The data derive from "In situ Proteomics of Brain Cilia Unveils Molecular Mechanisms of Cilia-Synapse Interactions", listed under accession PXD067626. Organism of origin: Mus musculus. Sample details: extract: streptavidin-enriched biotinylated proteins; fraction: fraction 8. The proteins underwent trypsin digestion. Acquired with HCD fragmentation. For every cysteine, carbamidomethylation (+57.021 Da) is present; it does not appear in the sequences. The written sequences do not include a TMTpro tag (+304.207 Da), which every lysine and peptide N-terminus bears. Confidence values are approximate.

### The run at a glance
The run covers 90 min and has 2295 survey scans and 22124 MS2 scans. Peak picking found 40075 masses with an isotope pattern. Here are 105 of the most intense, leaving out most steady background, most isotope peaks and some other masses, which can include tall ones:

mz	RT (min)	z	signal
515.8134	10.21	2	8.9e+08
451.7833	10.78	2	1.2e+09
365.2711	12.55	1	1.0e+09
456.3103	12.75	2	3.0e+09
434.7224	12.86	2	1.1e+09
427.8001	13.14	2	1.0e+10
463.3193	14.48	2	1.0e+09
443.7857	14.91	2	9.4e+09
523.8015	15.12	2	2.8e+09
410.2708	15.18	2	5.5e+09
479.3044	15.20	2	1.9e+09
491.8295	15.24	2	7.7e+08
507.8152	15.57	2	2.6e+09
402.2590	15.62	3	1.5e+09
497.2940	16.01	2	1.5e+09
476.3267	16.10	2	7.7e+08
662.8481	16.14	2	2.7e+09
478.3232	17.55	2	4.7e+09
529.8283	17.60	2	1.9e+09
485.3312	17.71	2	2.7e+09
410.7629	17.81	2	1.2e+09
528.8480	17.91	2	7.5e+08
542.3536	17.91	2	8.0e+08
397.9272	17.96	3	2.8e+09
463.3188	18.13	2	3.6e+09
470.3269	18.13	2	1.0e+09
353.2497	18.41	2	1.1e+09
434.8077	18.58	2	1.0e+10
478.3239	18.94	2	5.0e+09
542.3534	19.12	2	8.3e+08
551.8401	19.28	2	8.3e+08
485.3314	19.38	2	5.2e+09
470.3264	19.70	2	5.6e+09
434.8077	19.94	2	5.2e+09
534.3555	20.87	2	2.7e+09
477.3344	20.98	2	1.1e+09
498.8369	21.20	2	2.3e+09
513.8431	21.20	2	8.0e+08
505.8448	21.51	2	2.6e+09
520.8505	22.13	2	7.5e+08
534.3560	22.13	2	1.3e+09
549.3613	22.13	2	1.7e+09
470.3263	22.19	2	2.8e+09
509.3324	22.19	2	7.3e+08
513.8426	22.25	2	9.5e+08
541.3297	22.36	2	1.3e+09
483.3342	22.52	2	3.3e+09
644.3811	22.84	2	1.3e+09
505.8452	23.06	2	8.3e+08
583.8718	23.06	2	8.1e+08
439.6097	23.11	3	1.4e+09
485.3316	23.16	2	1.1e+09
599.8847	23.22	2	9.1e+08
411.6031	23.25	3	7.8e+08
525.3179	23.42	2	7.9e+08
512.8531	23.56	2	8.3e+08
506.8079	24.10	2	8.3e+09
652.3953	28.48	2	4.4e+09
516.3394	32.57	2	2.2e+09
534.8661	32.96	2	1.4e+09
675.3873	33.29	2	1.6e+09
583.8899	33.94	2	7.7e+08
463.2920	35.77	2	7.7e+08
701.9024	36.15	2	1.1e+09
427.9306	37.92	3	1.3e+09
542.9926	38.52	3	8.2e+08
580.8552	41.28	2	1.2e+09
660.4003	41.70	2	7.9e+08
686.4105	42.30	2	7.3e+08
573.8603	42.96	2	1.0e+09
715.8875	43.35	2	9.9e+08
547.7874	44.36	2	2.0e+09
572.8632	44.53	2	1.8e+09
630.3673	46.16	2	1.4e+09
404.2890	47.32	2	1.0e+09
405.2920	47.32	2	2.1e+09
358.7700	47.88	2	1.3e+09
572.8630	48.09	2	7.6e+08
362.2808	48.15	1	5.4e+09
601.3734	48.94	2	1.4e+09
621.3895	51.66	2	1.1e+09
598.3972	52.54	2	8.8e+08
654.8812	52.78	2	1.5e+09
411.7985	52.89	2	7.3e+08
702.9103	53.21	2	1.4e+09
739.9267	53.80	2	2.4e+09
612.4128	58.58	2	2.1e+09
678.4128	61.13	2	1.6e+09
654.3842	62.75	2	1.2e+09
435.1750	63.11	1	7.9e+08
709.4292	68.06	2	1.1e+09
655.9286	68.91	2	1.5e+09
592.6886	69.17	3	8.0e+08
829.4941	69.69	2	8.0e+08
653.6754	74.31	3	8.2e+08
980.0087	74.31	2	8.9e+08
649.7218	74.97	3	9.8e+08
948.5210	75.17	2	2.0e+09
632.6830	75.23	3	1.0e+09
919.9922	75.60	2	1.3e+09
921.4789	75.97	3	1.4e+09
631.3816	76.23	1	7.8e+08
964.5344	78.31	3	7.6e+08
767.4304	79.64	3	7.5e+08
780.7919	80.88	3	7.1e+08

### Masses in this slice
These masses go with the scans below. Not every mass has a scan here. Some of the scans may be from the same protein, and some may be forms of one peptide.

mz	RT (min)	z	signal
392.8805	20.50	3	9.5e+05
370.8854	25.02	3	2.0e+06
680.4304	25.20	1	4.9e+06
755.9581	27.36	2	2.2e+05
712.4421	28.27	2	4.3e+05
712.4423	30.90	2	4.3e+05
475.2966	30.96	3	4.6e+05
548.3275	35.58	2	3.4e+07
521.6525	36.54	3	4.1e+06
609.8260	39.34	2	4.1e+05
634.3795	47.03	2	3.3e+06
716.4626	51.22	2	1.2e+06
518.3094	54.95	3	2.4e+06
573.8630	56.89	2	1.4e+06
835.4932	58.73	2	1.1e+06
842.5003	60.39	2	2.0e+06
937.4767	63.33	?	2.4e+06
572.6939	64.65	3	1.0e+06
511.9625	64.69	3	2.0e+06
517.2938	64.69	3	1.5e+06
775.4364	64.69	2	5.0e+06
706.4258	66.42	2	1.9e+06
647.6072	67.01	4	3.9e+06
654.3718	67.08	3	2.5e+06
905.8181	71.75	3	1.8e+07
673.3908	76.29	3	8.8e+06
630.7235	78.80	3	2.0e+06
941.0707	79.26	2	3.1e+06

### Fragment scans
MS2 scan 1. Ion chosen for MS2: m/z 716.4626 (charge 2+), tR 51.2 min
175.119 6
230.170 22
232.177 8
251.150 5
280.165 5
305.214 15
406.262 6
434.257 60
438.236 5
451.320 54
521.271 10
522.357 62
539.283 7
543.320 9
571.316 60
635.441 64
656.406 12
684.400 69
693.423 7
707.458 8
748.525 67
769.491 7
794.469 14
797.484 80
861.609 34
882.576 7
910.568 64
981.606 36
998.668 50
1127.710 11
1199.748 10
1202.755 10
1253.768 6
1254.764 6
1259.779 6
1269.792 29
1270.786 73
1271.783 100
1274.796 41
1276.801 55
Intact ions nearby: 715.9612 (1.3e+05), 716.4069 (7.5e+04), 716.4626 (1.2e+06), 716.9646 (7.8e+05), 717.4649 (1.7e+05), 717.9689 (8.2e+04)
Peaks accounted for: y1 +K at 451.320 | y2 +A at 522.357 | y3 +L at 635.441 | y4 +L at 748.525 | y5 +L at 861.609 | y6 +H at 998.668 | b1 +E at 434.257 | b2 +H at 571.316 | b3 +L at 684.400 | b4 +L at 797.484 | b5 +L at 910.568 | b6 +A at 981.606 | a1 at 406.262 | a2 at 543.320 | a3 at 656.406 | a4 at 769.491 | a5 at 882.576 | p-H2O 2+ at 707.458 | int(HL) at 251.150 | cleaved tag at 305.214
Top candidate: EHLLLAK
How sure: 99%
Source protein: Elongation factor Tu, mitochondrial (Tufm, Q8BFR5)

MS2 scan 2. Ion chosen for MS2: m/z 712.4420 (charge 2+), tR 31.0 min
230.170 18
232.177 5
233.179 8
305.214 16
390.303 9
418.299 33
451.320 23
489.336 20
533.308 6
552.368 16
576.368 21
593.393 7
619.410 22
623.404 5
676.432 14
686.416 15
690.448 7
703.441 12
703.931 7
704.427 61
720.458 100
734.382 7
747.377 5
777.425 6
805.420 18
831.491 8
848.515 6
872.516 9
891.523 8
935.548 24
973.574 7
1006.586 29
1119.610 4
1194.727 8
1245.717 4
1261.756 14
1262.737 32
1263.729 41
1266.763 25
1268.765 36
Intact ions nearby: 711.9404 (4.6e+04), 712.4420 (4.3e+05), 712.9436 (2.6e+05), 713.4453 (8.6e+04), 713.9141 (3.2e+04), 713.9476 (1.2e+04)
Peaks accounted for: y1 +K at 451.320 | y2 +T at 552.368 | y3 +A at 623.404 | y4 +P at 720.458 | y5 +Q at 848.515 | y6 +S at 935.548 | y7 +A at 1006.586 | b1 +L at 418.299 | b2 +A at 489.336 | b3 +S at 576.368 | b4 +Q at 704.427 | b6 +PA at 872.516 | y5-NH3 at 831.491 | b4-H2O at 686.416 | a1 at 390.303 | a4 at 676.432 | p-H2O 2+ at 703.441 | p-NH3 2+ at 703.931 | cleaved tag at 305.214
Top candidate: LASQPATK
How sure: 99%
Source protein: Acetyl-CoA acetyltransferase, mitochondrial (Acat1, Q8QZT1)

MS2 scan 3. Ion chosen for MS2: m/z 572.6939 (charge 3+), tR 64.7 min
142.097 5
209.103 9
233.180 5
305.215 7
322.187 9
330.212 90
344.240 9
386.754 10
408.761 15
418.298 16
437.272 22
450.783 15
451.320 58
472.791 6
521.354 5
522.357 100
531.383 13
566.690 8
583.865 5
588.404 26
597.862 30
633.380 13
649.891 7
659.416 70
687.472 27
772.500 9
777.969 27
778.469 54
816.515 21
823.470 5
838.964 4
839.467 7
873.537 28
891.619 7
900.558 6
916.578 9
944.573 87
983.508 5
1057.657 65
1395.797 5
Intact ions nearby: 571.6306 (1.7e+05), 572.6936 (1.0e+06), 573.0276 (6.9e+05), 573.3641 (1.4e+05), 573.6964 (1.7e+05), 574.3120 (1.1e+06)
Peaks accounted for: y1 +K at 451.320 | y2 +A at 522.357 | y3 +H at 659.416 | y3 2+ at 330.212 | y4 +I at 772.500 | y4 2+ at 386.754 | y6 +GA at 900.558 | y6 2+ at 450.783 | y10 2+ at 649.891 | b1 +L at 418.298 | b2 +L at 531.383 | b3 +G at 588.404 | b4 +V at 687.472 | b5 +E at 816.515 | b6 +G at 873.537 | b7 +A at 944.573 | b8 +I at 1057.657 | b9 2+ +H at 597.862 | b10 2+ +A at 633.380 | a7 at 916.578 | p-H2O 3+ at 566.690 | int(HA) at 209.103 | int(AIH) at 322.187 | cleaved tag at 305.215
Top candidate: LLGVEGAIHAK
How sure: 99%
Source protein: TBC domain-containing protein kinase-like protein (Tbck, Q8BM85)

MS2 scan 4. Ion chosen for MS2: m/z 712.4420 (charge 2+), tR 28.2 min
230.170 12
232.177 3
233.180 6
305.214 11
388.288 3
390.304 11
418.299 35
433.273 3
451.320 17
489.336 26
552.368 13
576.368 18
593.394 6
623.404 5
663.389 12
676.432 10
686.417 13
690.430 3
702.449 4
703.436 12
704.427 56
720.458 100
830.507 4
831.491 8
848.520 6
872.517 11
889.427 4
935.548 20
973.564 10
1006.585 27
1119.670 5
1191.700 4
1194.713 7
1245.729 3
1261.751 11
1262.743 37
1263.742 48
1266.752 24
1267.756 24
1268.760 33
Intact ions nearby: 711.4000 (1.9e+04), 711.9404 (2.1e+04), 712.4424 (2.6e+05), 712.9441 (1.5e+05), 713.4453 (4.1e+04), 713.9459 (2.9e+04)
The same precursor as scan 2, but 3 min earlier. Shared peaks include scan 2's b6, y1, y2, y3, y4, y5, y6 and y7.
Peaks accounted for: y1 +K at 451.320 | y2 +T at 552.368 | y3 +A at 623.404 | y4 +P at 720.458 | y5 +Q at 848.520 | y6 +S at 935.548 | y7 +A at 1006.585 | b1 +L at 418.299 | b2 +A at 489.336 | b3 +S at 576.368 | b4 +Q at 704.427 | b6 +PA at 872.517 | b7 +T at 973.564 | y4-H2O at 702.449 | y5-H2O at 830.507 | y5-NH3 at 831.491 | b4-H2O at 686.417 | a1 at 390.304 | a4 at 676.432 | p-H2O 2+ at 703.436 | cleaved tag at 305.214
Top candidate: LASQPATK
How sure: 99%
Source protein: Acetyl-CoA acetyltransferase, mitochondrial (Acat1, Q8QZT1)

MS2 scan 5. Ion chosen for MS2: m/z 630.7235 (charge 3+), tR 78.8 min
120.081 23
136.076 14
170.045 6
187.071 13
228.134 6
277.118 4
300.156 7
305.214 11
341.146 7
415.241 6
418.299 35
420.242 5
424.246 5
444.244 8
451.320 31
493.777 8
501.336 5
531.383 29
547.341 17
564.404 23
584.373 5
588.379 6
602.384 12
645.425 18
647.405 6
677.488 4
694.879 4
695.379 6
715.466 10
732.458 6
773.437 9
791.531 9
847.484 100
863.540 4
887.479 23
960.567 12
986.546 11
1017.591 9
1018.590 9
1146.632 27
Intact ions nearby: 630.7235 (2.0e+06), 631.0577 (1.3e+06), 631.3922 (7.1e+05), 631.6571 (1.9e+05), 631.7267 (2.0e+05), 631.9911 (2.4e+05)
Peaks accounted for: y1 +K at 451.320 | y2 +L at 564.404 | y3 +I at 677.488 | y4 +N at 791.531 | b2 +EL at 547.341 | b4 +PE at 773.437 | b5 +N at 887.479 | b6 +V at 986.546 | int(PEN) at 341.146 | cleaved tag at 305.214
Top candidate: ELPENVINILK
How sure: 95%
Source protein: TBC domain-containing protein kinase-like protein (Tbck, Q8BM85)

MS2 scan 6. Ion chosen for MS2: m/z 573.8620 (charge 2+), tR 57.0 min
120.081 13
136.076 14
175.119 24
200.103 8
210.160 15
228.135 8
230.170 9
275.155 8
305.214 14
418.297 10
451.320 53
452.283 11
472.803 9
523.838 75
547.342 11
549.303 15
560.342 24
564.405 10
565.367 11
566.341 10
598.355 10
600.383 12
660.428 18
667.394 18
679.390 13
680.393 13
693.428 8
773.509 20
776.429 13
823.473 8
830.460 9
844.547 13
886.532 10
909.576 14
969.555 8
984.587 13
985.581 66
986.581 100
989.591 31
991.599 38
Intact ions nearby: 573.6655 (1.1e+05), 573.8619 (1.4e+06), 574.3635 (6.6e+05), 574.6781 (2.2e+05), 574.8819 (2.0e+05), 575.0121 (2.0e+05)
Peaks accounted for: y1 +R at 175.119 | y5 at 600.383 | b1 +L at 418.297 | b2 +E at 547.342 | b3 +L at 660.428 | b4 +L at 773.509 | b5 +A at 844.547 | cleaved tag at 305.214
Top candidate: LELLAQR
How sure: 75%
Not ruled out: none of these - 25%
Source protein: Spectrin beta chain (Sptbn4, Q8VIE5), if the peptide is right

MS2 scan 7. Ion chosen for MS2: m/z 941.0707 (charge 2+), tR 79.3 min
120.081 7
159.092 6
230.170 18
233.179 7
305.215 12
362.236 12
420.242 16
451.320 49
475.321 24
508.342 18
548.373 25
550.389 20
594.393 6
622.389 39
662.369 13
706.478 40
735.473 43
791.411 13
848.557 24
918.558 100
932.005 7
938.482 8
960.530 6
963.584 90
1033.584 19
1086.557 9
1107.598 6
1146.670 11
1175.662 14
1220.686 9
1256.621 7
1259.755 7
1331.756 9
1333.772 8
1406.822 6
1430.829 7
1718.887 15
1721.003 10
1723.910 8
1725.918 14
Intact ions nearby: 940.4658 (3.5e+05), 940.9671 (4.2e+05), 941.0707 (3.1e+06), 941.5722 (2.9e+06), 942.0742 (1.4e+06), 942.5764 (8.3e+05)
Peaks accounted for: y1 +K at 451.320 | y2 +P at 548.373 | b1 +D at 420.242 | b3 +IE at 662.369 | b6 +LQG at 960.530 | b7 +F at 1107.598 | b8 +L at 1220.686 | b9 +I at 1333.772 | b10 +P at 1430.829 | imm. F at 120.081 | cleaved tag at 305.215
Top candidate: DIELQGFLIPK
How sure: 99%
Source protein: Cytochrome P450 (Cyp2d22, Q9JKY7)

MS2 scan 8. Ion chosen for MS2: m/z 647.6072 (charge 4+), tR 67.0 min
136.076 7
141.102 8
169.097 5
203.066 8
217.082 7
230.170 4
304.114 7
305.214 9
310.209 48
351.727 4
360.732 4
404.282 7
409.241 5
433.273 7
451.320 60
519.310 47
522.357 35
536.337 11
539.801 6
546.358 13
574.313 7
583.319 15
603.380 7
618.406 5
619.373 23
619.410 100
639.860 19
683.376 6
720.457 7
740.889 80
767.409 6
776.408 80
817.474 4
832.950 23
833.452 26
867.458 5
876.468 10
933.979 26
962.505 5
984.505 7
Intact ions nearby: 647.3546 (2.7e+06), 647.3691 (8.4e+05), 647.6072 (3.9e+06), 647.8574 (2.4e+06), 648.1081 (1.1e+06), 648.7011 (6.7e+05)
Peaks accounted for: y1 +K at 451.320 | y2 +A at 522.357 | y3 +P at 619.410 | y3 2+ at 310.209 | y4 +T at 720.457 | y4 2+ at 360.732 | b7 2+ at 539.801 | b8 2+ +S at 583.319 | b9 2+ +L at 639.860 | b10 2+ +S at 683.376 | b11 2+ +D at 740.889 | b12 2+ +A at 776.408 | b13 2+ +L at 832.950 | b14 2+ +S at 876.468 | b15 2+ +D at 933.979 | b16 2+ +T at 984.505 | y4-H2O 2+ at 351.727 | y5-H2O at 817.474 | y5-H2O 2+ at 409.241 | b8-H2O 2+ at 574.313 | b12-H2O 2+ at 767.409 | b14-H2O 2+ at 867.458 | int(PA-CO) at 141.102 | int(PA) at 169.097 | int(SD) at 203.066 | int(DT) at 217.082 | int(SDT) at 304.114 | cleaved tag at 305.214 | b13 2+ isotope at 833.452
Top candidate: TRPGSFQSLSDALSDTPAK isolated at M+1
How sure: 99%
Source protein: Spermatogenesis-defective protein 39 homolog (Vipas39, Q8BGQ1)

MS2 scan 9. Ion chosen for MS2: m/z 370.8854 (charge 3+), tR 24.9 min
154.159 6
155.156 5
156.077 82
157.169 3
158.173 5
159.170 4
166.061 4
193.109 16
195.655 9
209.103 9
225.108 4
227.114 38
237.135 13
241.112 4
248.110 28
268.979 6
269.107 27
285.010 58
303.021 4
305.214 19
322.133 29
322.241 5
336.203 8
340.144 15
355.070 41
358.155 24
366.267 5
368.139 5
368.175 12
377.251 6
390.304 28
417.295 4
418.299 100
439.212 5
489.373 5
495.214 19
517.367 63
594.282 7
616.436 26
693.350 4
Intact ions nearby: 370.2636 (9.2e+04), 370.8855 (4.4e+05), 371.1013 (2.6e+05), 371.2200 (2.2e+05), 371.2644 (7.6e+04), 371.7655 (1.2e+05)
Peaks accounted for: y1 +H at 156.077 | y2 +A at 227.114 | y3 +M at 358.155 | y4 +H at 495.214 | y4 2+ at 248.110 | y5 +V at 594.282 | y6 +V at 693.350 | b1 +I at 418.299 | b2 +V at 517.367 | b3 +V at 616.436 | b4 2+ +H at 377.251 | y2-H2O at 209.103 | y3-H2O at 340.144 | a1 at 390.304 | a2 at 489.373 | int(VH) at 237.135 | int(HM-CO) at 241.112 | int(HM) at 269.107 | int(VVH) at 336.203 | int(VHM) at 368.175 | int(VHMA) at 439.212 | cleaved tag at 305.214
Top candidate: IVVHMAH
How sure: 99%
Source protein: Acetyl-CoA acetyltransferase, mitochondrial (Acat1, Q8QZT1)

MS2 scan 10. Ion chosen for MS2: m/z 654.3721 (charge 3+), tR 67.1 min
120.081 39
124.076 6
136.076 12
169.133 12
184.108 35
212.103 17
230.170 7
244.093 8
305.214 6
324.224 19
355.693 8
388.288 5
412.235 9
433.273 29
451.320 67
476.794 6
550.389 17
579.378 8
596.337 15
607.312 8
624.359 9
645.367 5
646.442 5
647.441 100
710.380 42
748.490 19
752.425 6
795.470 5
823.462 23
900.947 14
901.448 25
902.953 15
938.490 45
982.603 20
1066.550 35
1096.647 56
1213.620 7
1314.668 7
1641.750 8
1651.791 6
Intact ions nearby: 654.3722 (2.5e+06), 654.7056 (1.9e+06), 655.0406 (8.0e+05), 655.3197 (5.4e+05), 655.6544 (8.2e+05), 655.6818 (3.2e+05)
Peaks accounted for: y1 +K at 451.320 | y2 +V at 550.389 | y3 +P at 647.441 | y3 2+ at 324.224 | y4 +T at 748.490 | b1 +Q at 433.273 | b2 +Y at 596.337 | b3 +N at 710.380 | b4 +L at 823.462 | b5 +D at 938.490 | b6 +Q at 1066.550 | b7 +F at 1213.620 | b8 +T at 1314.668 | a4 at 795.470 | int(DQ) at 244.093 | imm. F at 120.081 | imm. Y at 136.076 | cleaved tag at 305.214
Top candidate: QYNLDQFTPVK
How sure: 99%
Source protein: F-actin-capping protein subunit alpha-2 (Capza2, P47754)

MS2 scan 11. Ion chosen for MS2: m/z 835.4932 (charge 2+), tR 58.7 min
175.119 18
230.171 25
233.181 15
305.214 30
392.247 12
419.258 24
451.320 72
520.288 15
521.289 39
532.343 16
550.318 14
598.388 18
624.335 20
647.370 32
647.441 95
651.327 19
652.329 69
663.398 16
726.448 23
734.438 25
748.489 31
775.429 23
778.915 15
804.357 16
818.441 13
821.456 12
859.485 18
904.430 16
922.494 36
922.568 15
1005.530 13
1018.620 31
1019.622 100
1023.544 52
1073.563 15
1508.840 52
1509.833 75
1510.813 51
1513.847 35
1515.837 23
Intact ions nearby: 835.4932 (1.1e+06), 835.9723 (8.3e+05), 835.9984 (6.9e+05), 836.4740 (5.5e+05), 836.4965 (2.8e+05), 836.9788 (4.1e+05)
Relative to scan 10, the neutral mass is about 291.12 Da lighter. Shared peaks include scan 10's y1, y3 and y4. Moved by the same mass: scan 10's b3 to 419.258 (b1 here), b4 to 532.343 (b2 here), b5 to 647.370 (b3 here), b6 to 775.429 (b4 here), b7 to 922.494 (b5 here).
Peaks accounted for: y1 +K at 451.320 | y3 +PV at 647.441 | y4 +T at 748.489 | b1 +N at 419.258 | b2 +L at 532.343 | b3 +D at 647.370 | b4 +Q at 775.429 | b5 +F at 922.494 | b6 +T at 1023.544 | b6-H2O at 1005.530 | cleaved tag at 305.214
Top candidate: NLDQFTPVK
How sure: 99%
Source protein: F-actin-capping protein subunit alpha-2 (Capza2, P47754)

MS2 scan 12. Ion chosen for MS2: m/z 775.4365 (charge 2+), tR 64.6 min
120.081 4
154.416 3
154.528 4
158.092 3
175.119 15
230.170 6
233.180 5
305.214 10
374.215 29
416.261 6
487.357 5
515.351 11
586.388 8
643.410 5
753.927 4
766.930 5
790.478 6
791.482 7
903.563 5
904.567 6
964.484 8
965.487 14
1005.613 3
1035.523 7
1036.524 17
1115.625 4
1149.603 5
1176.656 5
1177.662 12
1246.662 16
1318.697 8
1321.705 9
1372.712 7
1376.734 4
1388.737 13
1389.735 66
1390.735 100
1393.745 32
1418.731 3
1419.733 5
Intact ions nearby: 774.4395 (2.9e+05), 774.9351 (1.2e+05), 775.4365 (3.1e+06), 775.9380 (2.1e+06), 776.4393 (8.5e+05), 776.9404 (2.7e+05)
Peaks accounted for: y1 +R at 175.119 | y3 +QA at 374.215 | y9 at 964.484 | y10 +A at 1035.523 | b2 +PI at 515.351 | b3 +A at 586.388 | b4 +G at 643.410 | b5 +F at 790.478 | b6 +I at 903.563 | b9 +TGD at 1176.656 | y1-NH3 at 158.092 | a2 at 487.357 | p-NH3 2+ at 766.930 | imm. F at 120.081 | cleaved tag at 305.214
Top candidate: PIAGFITGDQAR
How sure: 90%
Source protein: Intersectin-1 (Itsn1, Q9Z0R4)

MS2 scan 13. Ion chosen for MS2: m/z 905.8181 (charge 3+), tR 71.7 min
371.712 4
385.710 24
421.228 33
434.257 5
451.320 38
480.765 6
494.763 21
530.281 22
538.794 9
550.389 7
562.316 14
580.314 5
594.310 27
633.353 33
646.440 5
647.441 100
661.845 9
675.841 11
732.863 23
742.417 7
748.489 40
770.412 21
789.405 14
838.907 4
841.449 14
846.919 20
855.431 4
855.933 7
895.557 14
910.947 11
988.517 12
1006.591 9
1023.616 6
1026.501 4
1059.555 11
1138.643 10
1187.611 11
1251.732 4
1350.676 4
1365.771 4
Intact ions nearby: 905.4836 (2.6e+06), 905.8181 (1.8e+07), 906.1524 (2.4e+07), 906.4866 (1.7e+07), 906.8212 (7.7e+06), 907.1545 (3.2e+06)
Against scan 10, this peptide measures about 754.34 Da heavier. Shared peaks include scan 10's y1, y2, y3 and y4. Moved by the same mass: that scan's b1 to 1187.611 (b9 here), b2 to 1350.676 (b10 here).
Peaks accounted for: y1 +K at 451.320 | y2 +V at 550.389 | y3 +P at 647.441 | y4 +T at 748.489 | y5 +F at 895.557 | y6 +Q at 1023.616 | y7 +D at 1138.643 | y8 +L at 1251.732 | y9 +N at 1365.771 | b1 +E at 434.257 | b3 +GA at 562.316 | b4 +A at 633.353 | b5 +H at 770.412 | b5 2+ at 385.710 | b6 +A at 841.449 | b6 2+ at 421.228 | b7 +F at 988.517 | b7 2+ at 494.763 | b8 +A at 1059.555 | b8 2+ at 530.281 | b9 +Q at 1187.611 | b9 2+ at 594.310 | b10 +Y at 1350.676 | b10 2+ at 675.841 | b11 2+ +N at 732.863 | b12 2+ +L at 789.405 | b13 2+ +D at 846.919 | b14 2+ +Q at 910.947 | y6-NH3 at 1006.591 | b16-NH3 2+ at 1026.501 | a5 at 742.417
Top candidate: EGAAHAFAQYNLDQFTPVK
How sure: 99%
Source protein: F-actin-capping protein subunit alpha-2 (Capza2, P47754)

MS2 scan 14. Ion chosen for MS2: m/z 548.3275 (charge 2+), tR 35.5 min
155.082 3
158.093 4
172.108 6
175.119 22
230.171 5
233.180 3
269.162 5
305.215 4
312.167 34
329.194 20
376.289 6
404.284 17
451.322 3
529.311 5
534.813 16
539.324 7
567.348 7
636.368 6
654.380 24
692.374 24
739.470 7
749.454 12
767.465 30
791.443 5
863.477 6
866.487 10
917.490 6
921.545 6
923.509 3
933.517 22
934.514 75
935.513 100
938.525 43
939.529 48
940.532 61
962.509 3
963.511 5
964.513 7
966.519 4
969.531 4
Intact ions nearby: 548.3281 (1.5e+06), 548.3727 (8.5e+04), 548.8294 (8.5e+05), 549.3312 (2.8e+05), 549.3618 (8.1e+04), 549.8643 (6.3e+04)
Peaks accounted for: y1 +R at 175.119 | y3 +PG at 329.194 | y5 +SI at 529.311 | y6 +Y at 692.374 | b1 +V at 404.284 | b2 +Y at 567.348 | b3 +S at 654.380 | b4 +I at 767.465 | b6 +PG at 921.545 | y1-NH3 at 158.093 | y3-NH3 at 312.167 | b3-H2O at 636.368 | b4-H2O at 749.454 | a1 at 376.289 | a4 at 739.470 | p-H2O 2+ at 539.324 | cleaved tag at 305.215
Top candidate: VYSIPGR
How sure: 90%
Source protein: Elongation factor Tu, mitochondrial (Tufm, Q8BFR5) (or a close relative)

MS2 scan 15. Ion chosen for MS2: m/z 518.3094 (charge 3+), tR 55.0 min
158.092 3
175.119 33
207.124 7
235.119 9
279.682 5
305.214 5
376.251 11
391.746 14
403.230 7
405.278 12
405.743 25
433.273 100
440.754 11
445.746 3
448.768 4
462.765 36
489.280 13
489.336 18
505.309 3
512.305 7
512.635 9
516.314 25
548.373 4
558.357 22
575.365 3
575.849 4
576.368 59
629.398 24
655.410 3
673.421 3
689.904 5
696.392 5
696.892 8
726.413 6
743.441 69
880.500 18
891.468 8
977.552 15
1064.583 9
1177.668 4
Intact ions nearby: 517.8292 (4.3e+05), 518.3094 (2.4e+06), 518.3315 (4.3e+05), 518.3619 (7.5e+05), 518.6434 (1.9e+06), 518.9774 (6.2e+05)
Peaks accounted for: y1 +R at 175.119 | y3 +LD at 403.230 | y4 +L at 516.314 | y5 +I at 629.398 | y6 +N at 743.441 | y7 +H at 880.500 | y7 2+ at 440.754 | y8 +P at 977.552 | y8 2+ at 489.280 | y9 +S at 1064.583 | y10 +L at 1177.668 | b1 +A at 376.251 | b2 +L at 489.336 | b3 +S at 576.368 | b4 +P at 673.421 | b5 2+ +H at 405.743 | b6 2+ +N at 462.765 | b8 2+ +IL at 575.849 | b10 2+ +LD at 689.904 | y1-NH3 at 158.092 | y6-NH3 at 726.413 | b3-H2O at 558.357 | b4-H2O at 655.410 | a3 at 548.373 | p-H2O 3+ at 512.305 | p-NH3 3+ at 512.635 | int(PH-CO) at 207.124 | int(PH) at 235.119 | cleaved tag at 305.214
Top candidate: ALSPHNILLDR
How sure: 99%
Source protein: TBC domain-containing protein kinase-like protein (Tbck, Q8BM85)

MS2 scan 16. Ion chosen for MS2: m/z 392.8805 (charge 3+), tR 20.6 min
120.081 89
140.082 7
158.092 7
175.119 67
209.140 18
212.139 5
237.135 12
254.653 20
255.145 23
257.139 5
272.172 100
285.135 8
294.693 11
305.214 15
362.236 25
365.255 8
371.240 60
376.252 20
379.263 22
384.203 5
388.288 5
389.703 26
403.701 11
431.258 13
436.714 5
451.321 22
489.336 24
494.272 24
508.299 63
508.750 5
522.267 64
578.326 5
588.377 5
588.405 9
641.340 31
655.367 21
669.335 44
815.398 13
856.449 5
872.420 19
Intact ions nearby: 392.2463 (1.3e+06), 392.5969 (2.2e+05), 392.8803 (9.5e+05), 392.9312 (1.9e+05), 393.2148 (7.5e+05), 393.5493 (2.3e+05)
Peaks accounted for: y1 +R at 175.119 | y2 +P at 272.172 | y3 +V at 371.240 | y4 +H at 508.299 | y4 2+ at 254.653 | y5 +F at 655.367 | y6 +C at 815.398 | b1 +G at 362.236 | b2 +C at 522.267 | b3 +F at 669.335 | b4 2+ +H at 403.701 | y1-NH3 at 158.092 | y2-NH3 at 255.145 | a2 at 494.272 | a3 at 641.340 | int(HV-CO) at 209.140 | int(HV) at 237.135 | int(FH-CO) at 257.139 | int(FH) at 285.135 | int(FHV) at 384.203 | imm. F at 120.081 | cleaved tag at 305.214
Top candidate: GCFHVPR
How sure: 99%
Source protein: N-acylglucosamine 2-epimerase (Renbp, P82343)

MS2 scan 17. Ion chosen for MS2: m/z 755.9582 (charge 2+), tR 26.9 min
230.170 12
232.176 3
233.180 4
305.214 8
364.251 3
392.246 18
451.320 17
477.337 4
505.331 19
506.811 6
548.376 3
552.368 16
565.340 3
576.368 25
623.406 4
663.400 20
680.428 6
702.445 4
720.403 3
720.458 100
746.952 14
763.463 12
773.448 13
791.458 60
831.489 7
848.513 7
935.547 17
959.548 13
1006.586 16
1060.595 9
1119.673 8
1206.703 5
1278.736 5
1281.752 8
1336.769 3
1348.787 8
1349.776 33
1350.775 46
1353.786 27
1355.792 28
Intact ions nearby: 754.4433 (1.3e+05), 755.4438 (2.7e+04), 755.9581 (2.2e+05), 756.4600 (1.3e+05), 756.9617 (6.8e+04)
Compared with scan 2, the neutral mass is about 87.03 Da heavier. Recurring here: that scan's y1, y2, y3, y4, y5, y6 and y7. Moved by the same mass: scan 2's b1 to 505.331 (b2 here), b2 to 576.368 (b3 here), b3 to 663.400 (b4 here), b4 to 791.458 (b5 here), b6 to 959.548 (b7 here).
Peaks accounted for: y1 +K at 451.320 | y2 +T at 552.368 | y3 +A at 623.406 | y4 +P at 720.458 | y5 +Q at 848.513 | y6 +S at 935.547 | y7 +A at 1006.586 | y8 +L at 1119.673 | b1 +S at 392.246 | b2 +L at 505.331 | b3 +A at 576.368 | b4 +S at 663.400 | b5 +Q at 791.458 | b7 +PA at 959.548 | b8 +T at 1060.595 | y4-H2O at 702.445 | y5-NH3 at 831.489 | b5-H2O at 773.448 | a1 at 364.251 | a2 at 477.337 | a3 at 548.376 | a5 at 763.463 | p-H2O 2+ at 746.952 | cleaved tag at 305.214
Top candidate: SLASQPATK
How sure: 99%
Source protein: Acetyl-CoA acetyltransferase, mitochondrial (Acat1, Q8QZT1)

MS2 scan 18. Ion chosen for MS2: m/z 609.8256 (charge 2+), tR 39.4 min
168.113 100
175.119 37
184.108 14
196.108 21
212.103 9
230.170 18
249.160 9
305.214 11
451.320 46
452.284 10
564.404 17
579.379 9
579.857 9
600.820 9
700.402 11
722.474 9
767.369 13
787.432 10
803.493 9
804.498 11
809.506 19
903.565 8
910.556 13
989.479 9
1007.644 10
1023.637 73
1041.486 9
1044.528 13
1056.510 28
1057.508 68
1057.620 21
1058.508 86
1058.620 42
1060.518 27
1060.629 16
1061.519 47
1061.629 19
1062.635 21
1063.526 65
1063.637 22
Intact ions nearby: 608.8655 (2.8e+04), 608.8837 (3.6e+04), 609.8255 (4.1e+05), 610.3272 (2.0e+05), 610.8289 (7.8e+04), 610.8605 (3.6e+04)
Peaks accounted for: y1 +R at 175.119 | y6 at 767.369 | b1 +F at 452.284 | b3 +FT at 700.402 | b4 +S at 787.432 | b6 +QE at 1044.528 | p-H2O 2+ at 600.820 | cleaved tag at 305.214
Top candidate: FFTSQER
How sure: 90%
Source protein: Anoctamin-8 (Ano8, Q6PB70)

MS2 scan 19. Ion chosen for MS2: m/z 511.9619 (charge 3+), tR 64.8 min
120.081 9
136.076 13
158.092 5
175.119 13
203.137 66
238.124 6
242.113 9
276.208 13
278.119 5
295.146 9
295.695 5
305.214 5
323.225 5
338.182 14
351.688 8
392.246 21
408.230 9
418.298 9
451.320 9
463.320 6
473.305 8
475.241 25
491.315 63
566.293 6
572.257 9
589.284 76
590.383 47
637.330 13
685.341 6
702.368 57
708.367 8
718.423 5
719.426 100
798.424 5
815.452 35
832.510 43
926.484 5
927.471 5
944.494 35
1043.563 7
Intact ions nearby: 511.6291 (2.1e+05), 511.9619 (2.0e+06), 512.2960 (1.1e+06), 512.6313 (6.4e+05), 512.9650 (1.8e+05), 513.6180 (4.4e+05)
Peaks accounted for: y1 +R at 175.119 | y2 +Y at 338.182 | y3 +H at 475.241 | y3 2+ at 238.124 | y4 +N at 589.284 | y4 2+ at 295.146 | y5 +I at 702.368 | y5 2+ at 351.688 | y6 +L at 815.452 | y6 2+ at 408.230 | y7 +E at 944.494 | y8 +V at 1043.563 | b1 +S at 392.246 | b2 +V at 491.315 | b3 +V at 590.383 | b4 +E at 719.426 | b5 +L at 832.510 | y1-NH3 at 158.092 | y4-NH3 at 572.257 | y5-NH3 at 685.341 | y6-NH3 at 798.424 | y7-H2O at 926.484 | y7-NH3 at 927.471 | b2-H2O at 473.305 | a2 at 463.320 | imm. Y at 136.076 | cleaved tag at 305.214
Top candidate: SVVELINHYR
How sure: 99%
Source protein: Phosphatidylinositol 3-kinase regulatory subunit alpha (Pik3r1, P26450)

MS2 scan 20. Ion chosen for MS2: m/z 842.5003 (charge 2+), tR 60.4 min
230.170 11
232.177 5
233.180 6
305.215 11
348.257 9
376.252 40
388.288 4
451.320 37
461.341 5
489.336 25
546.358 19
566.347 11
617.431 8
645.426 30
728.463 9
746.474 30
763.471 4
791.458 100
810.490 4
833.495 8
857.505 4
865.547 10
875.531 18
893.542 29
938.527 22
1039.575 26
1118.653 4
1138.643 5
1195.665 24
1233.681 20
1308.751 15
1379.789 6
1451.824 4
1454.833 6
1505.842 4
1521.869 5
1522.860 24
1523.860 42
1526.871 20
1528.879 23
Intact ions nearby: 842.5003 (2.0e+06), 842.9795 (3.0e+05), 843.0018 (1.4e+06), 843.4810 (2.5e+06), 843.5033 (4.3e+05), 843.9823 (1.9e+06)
Peaks accounted for: y1 +K at 451.320 | y2 +D at 566.347 | y4 +PQ at 791.458 | y5 +F at 938.527 | y6 +T at 1039.575 | y7 +V at 1138.643 | y8 +G at 1195.665 | y9 +I at 1308.751 | b1 +A at 376.252 | b2 +I at 489.336 | b3 +G at 546.358 | b4 +V at 645.426 | b5 +T at 746.474 | b6 +F at 893.542 | b8 +PQ at 1118.653 | b9 +D at 1233.681 | b5-H2O at 728.463 | b6-H2O at 875.531 | a1 at 348.257 | a2 at 461.341 | a4 at 617.431 | a6 at 865.547 | p-H2O 2+ at 833.495 | cleaved tag at 305.215
Top candidate: AIGVTFPQDK
How sure: 99%
Source protein: Trans-1,2-dihydrobenzene-1,2-diol dehydrogenase (Dhdh, Q9DBB8)

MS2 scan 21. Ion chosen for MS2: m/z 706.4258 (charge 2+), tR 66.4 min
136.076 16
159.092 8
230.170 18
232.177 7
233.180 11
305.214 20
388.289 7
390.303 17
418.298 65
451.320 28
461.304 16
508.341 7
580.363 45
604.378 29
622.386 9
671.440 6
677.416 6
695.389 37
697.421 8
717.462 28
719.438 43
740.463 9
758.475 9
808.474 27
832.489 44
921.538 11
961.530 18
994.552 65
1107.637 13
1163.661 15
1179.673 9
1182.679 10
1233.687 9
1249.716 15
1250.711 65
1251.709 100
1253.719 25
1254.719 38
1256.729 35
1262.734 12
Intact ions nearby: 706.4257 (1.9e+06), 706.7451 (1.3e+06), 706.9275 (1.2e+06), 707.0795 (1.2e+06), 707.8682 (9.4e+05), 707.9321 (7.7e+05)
Peaks accounted for: no ion series assigned
Top candidate: none found

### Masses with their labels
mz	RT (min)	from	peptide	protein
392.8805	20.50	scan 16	GCFHVPR	Renbp
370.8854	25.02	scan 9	IVVHMAH	Acat1
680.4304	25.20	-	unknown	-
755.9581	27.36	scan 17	SLASQPATK	Acat1
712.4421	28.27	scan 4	LASQPATK	Acat1
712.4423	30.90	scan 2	LASQPATK	Acat1
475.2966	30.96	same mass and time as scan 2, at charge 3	LASQPATK	Acat1
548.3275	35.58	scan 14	VYSIPGR	Tufm (or a close relative)
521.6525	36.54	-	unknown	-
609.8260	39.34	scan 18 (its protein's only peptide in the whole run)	FFTSQER	Ano8 (rests on one peptide)
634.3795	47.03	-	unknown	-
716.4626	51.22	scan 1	EHLLLAK	Tufm
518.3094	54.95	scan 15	ALSPHNILLDR	Tbck
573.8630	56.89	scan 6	LELLAQR (uncertain)	Sptbn4, if the peptide is right
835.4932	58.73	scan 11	NLDQFTPVK	Capza2
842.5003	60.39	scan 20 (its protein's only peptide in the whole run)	AIGVTFPQDK	Dhdh (rests on one peptide)
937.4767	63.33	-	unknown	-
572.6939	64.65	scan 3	LLGVEGAIHAK	Tbck
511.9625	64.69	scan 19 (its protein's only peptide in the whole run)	SVVELINHYR	Pik3r1 (rests on one peptide)
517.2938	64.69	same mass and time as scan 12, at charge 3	PIAGFITGDQAR	Itsn1
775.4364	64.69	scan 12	PIAGFITGDQAR	Itsn1
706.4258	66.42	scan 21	unknown	-
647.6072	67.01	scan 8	TRPGSFQSLSDALSDTPAK isolated at M+1	Vipas39
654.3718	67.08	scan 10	QYNLDQFTPVK	Capza2
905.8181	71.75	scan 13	EGAAHAFAQYNLDQFTPVK	Capza2
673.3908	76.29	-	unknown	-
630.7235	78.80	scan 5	ELPENVINILK	Tbck
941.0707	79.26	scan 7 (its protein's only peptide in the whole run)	DIELQGFLIPK	Cyp2d22 (rests on one peptide)

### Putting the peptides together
- Scans 1 and 14: 2 peptides of Elongation factor Tu, mitochondrial (Tufm, Q8BFR5). These scans cover residues 163-169 and 265-271 of its 452 residues. 1 of the peptides could also come from a close relative.
- Scans 2, 4, 9 and 17: 3 peptides of Acetyl-CoA acetyltransferase, mitochondrial (Acat1, Q8QZT1). These scans cover residues 55-63 and 391-397 of its 424 residues.
- Scans 3, 5 and 15: 3 peptides of TBC domain-containing protein kinase-like protein (Tbck, Q8BM85). These scans cover residues 116-126, 241-251 and 479-489 of its 893 residues.
- Scans 10, 11 and 13: 3 peptides of F-actin-capping protein subunit alpha-2 (Capza2, P47754). These scans cover residues 48-66 of its 286 residues.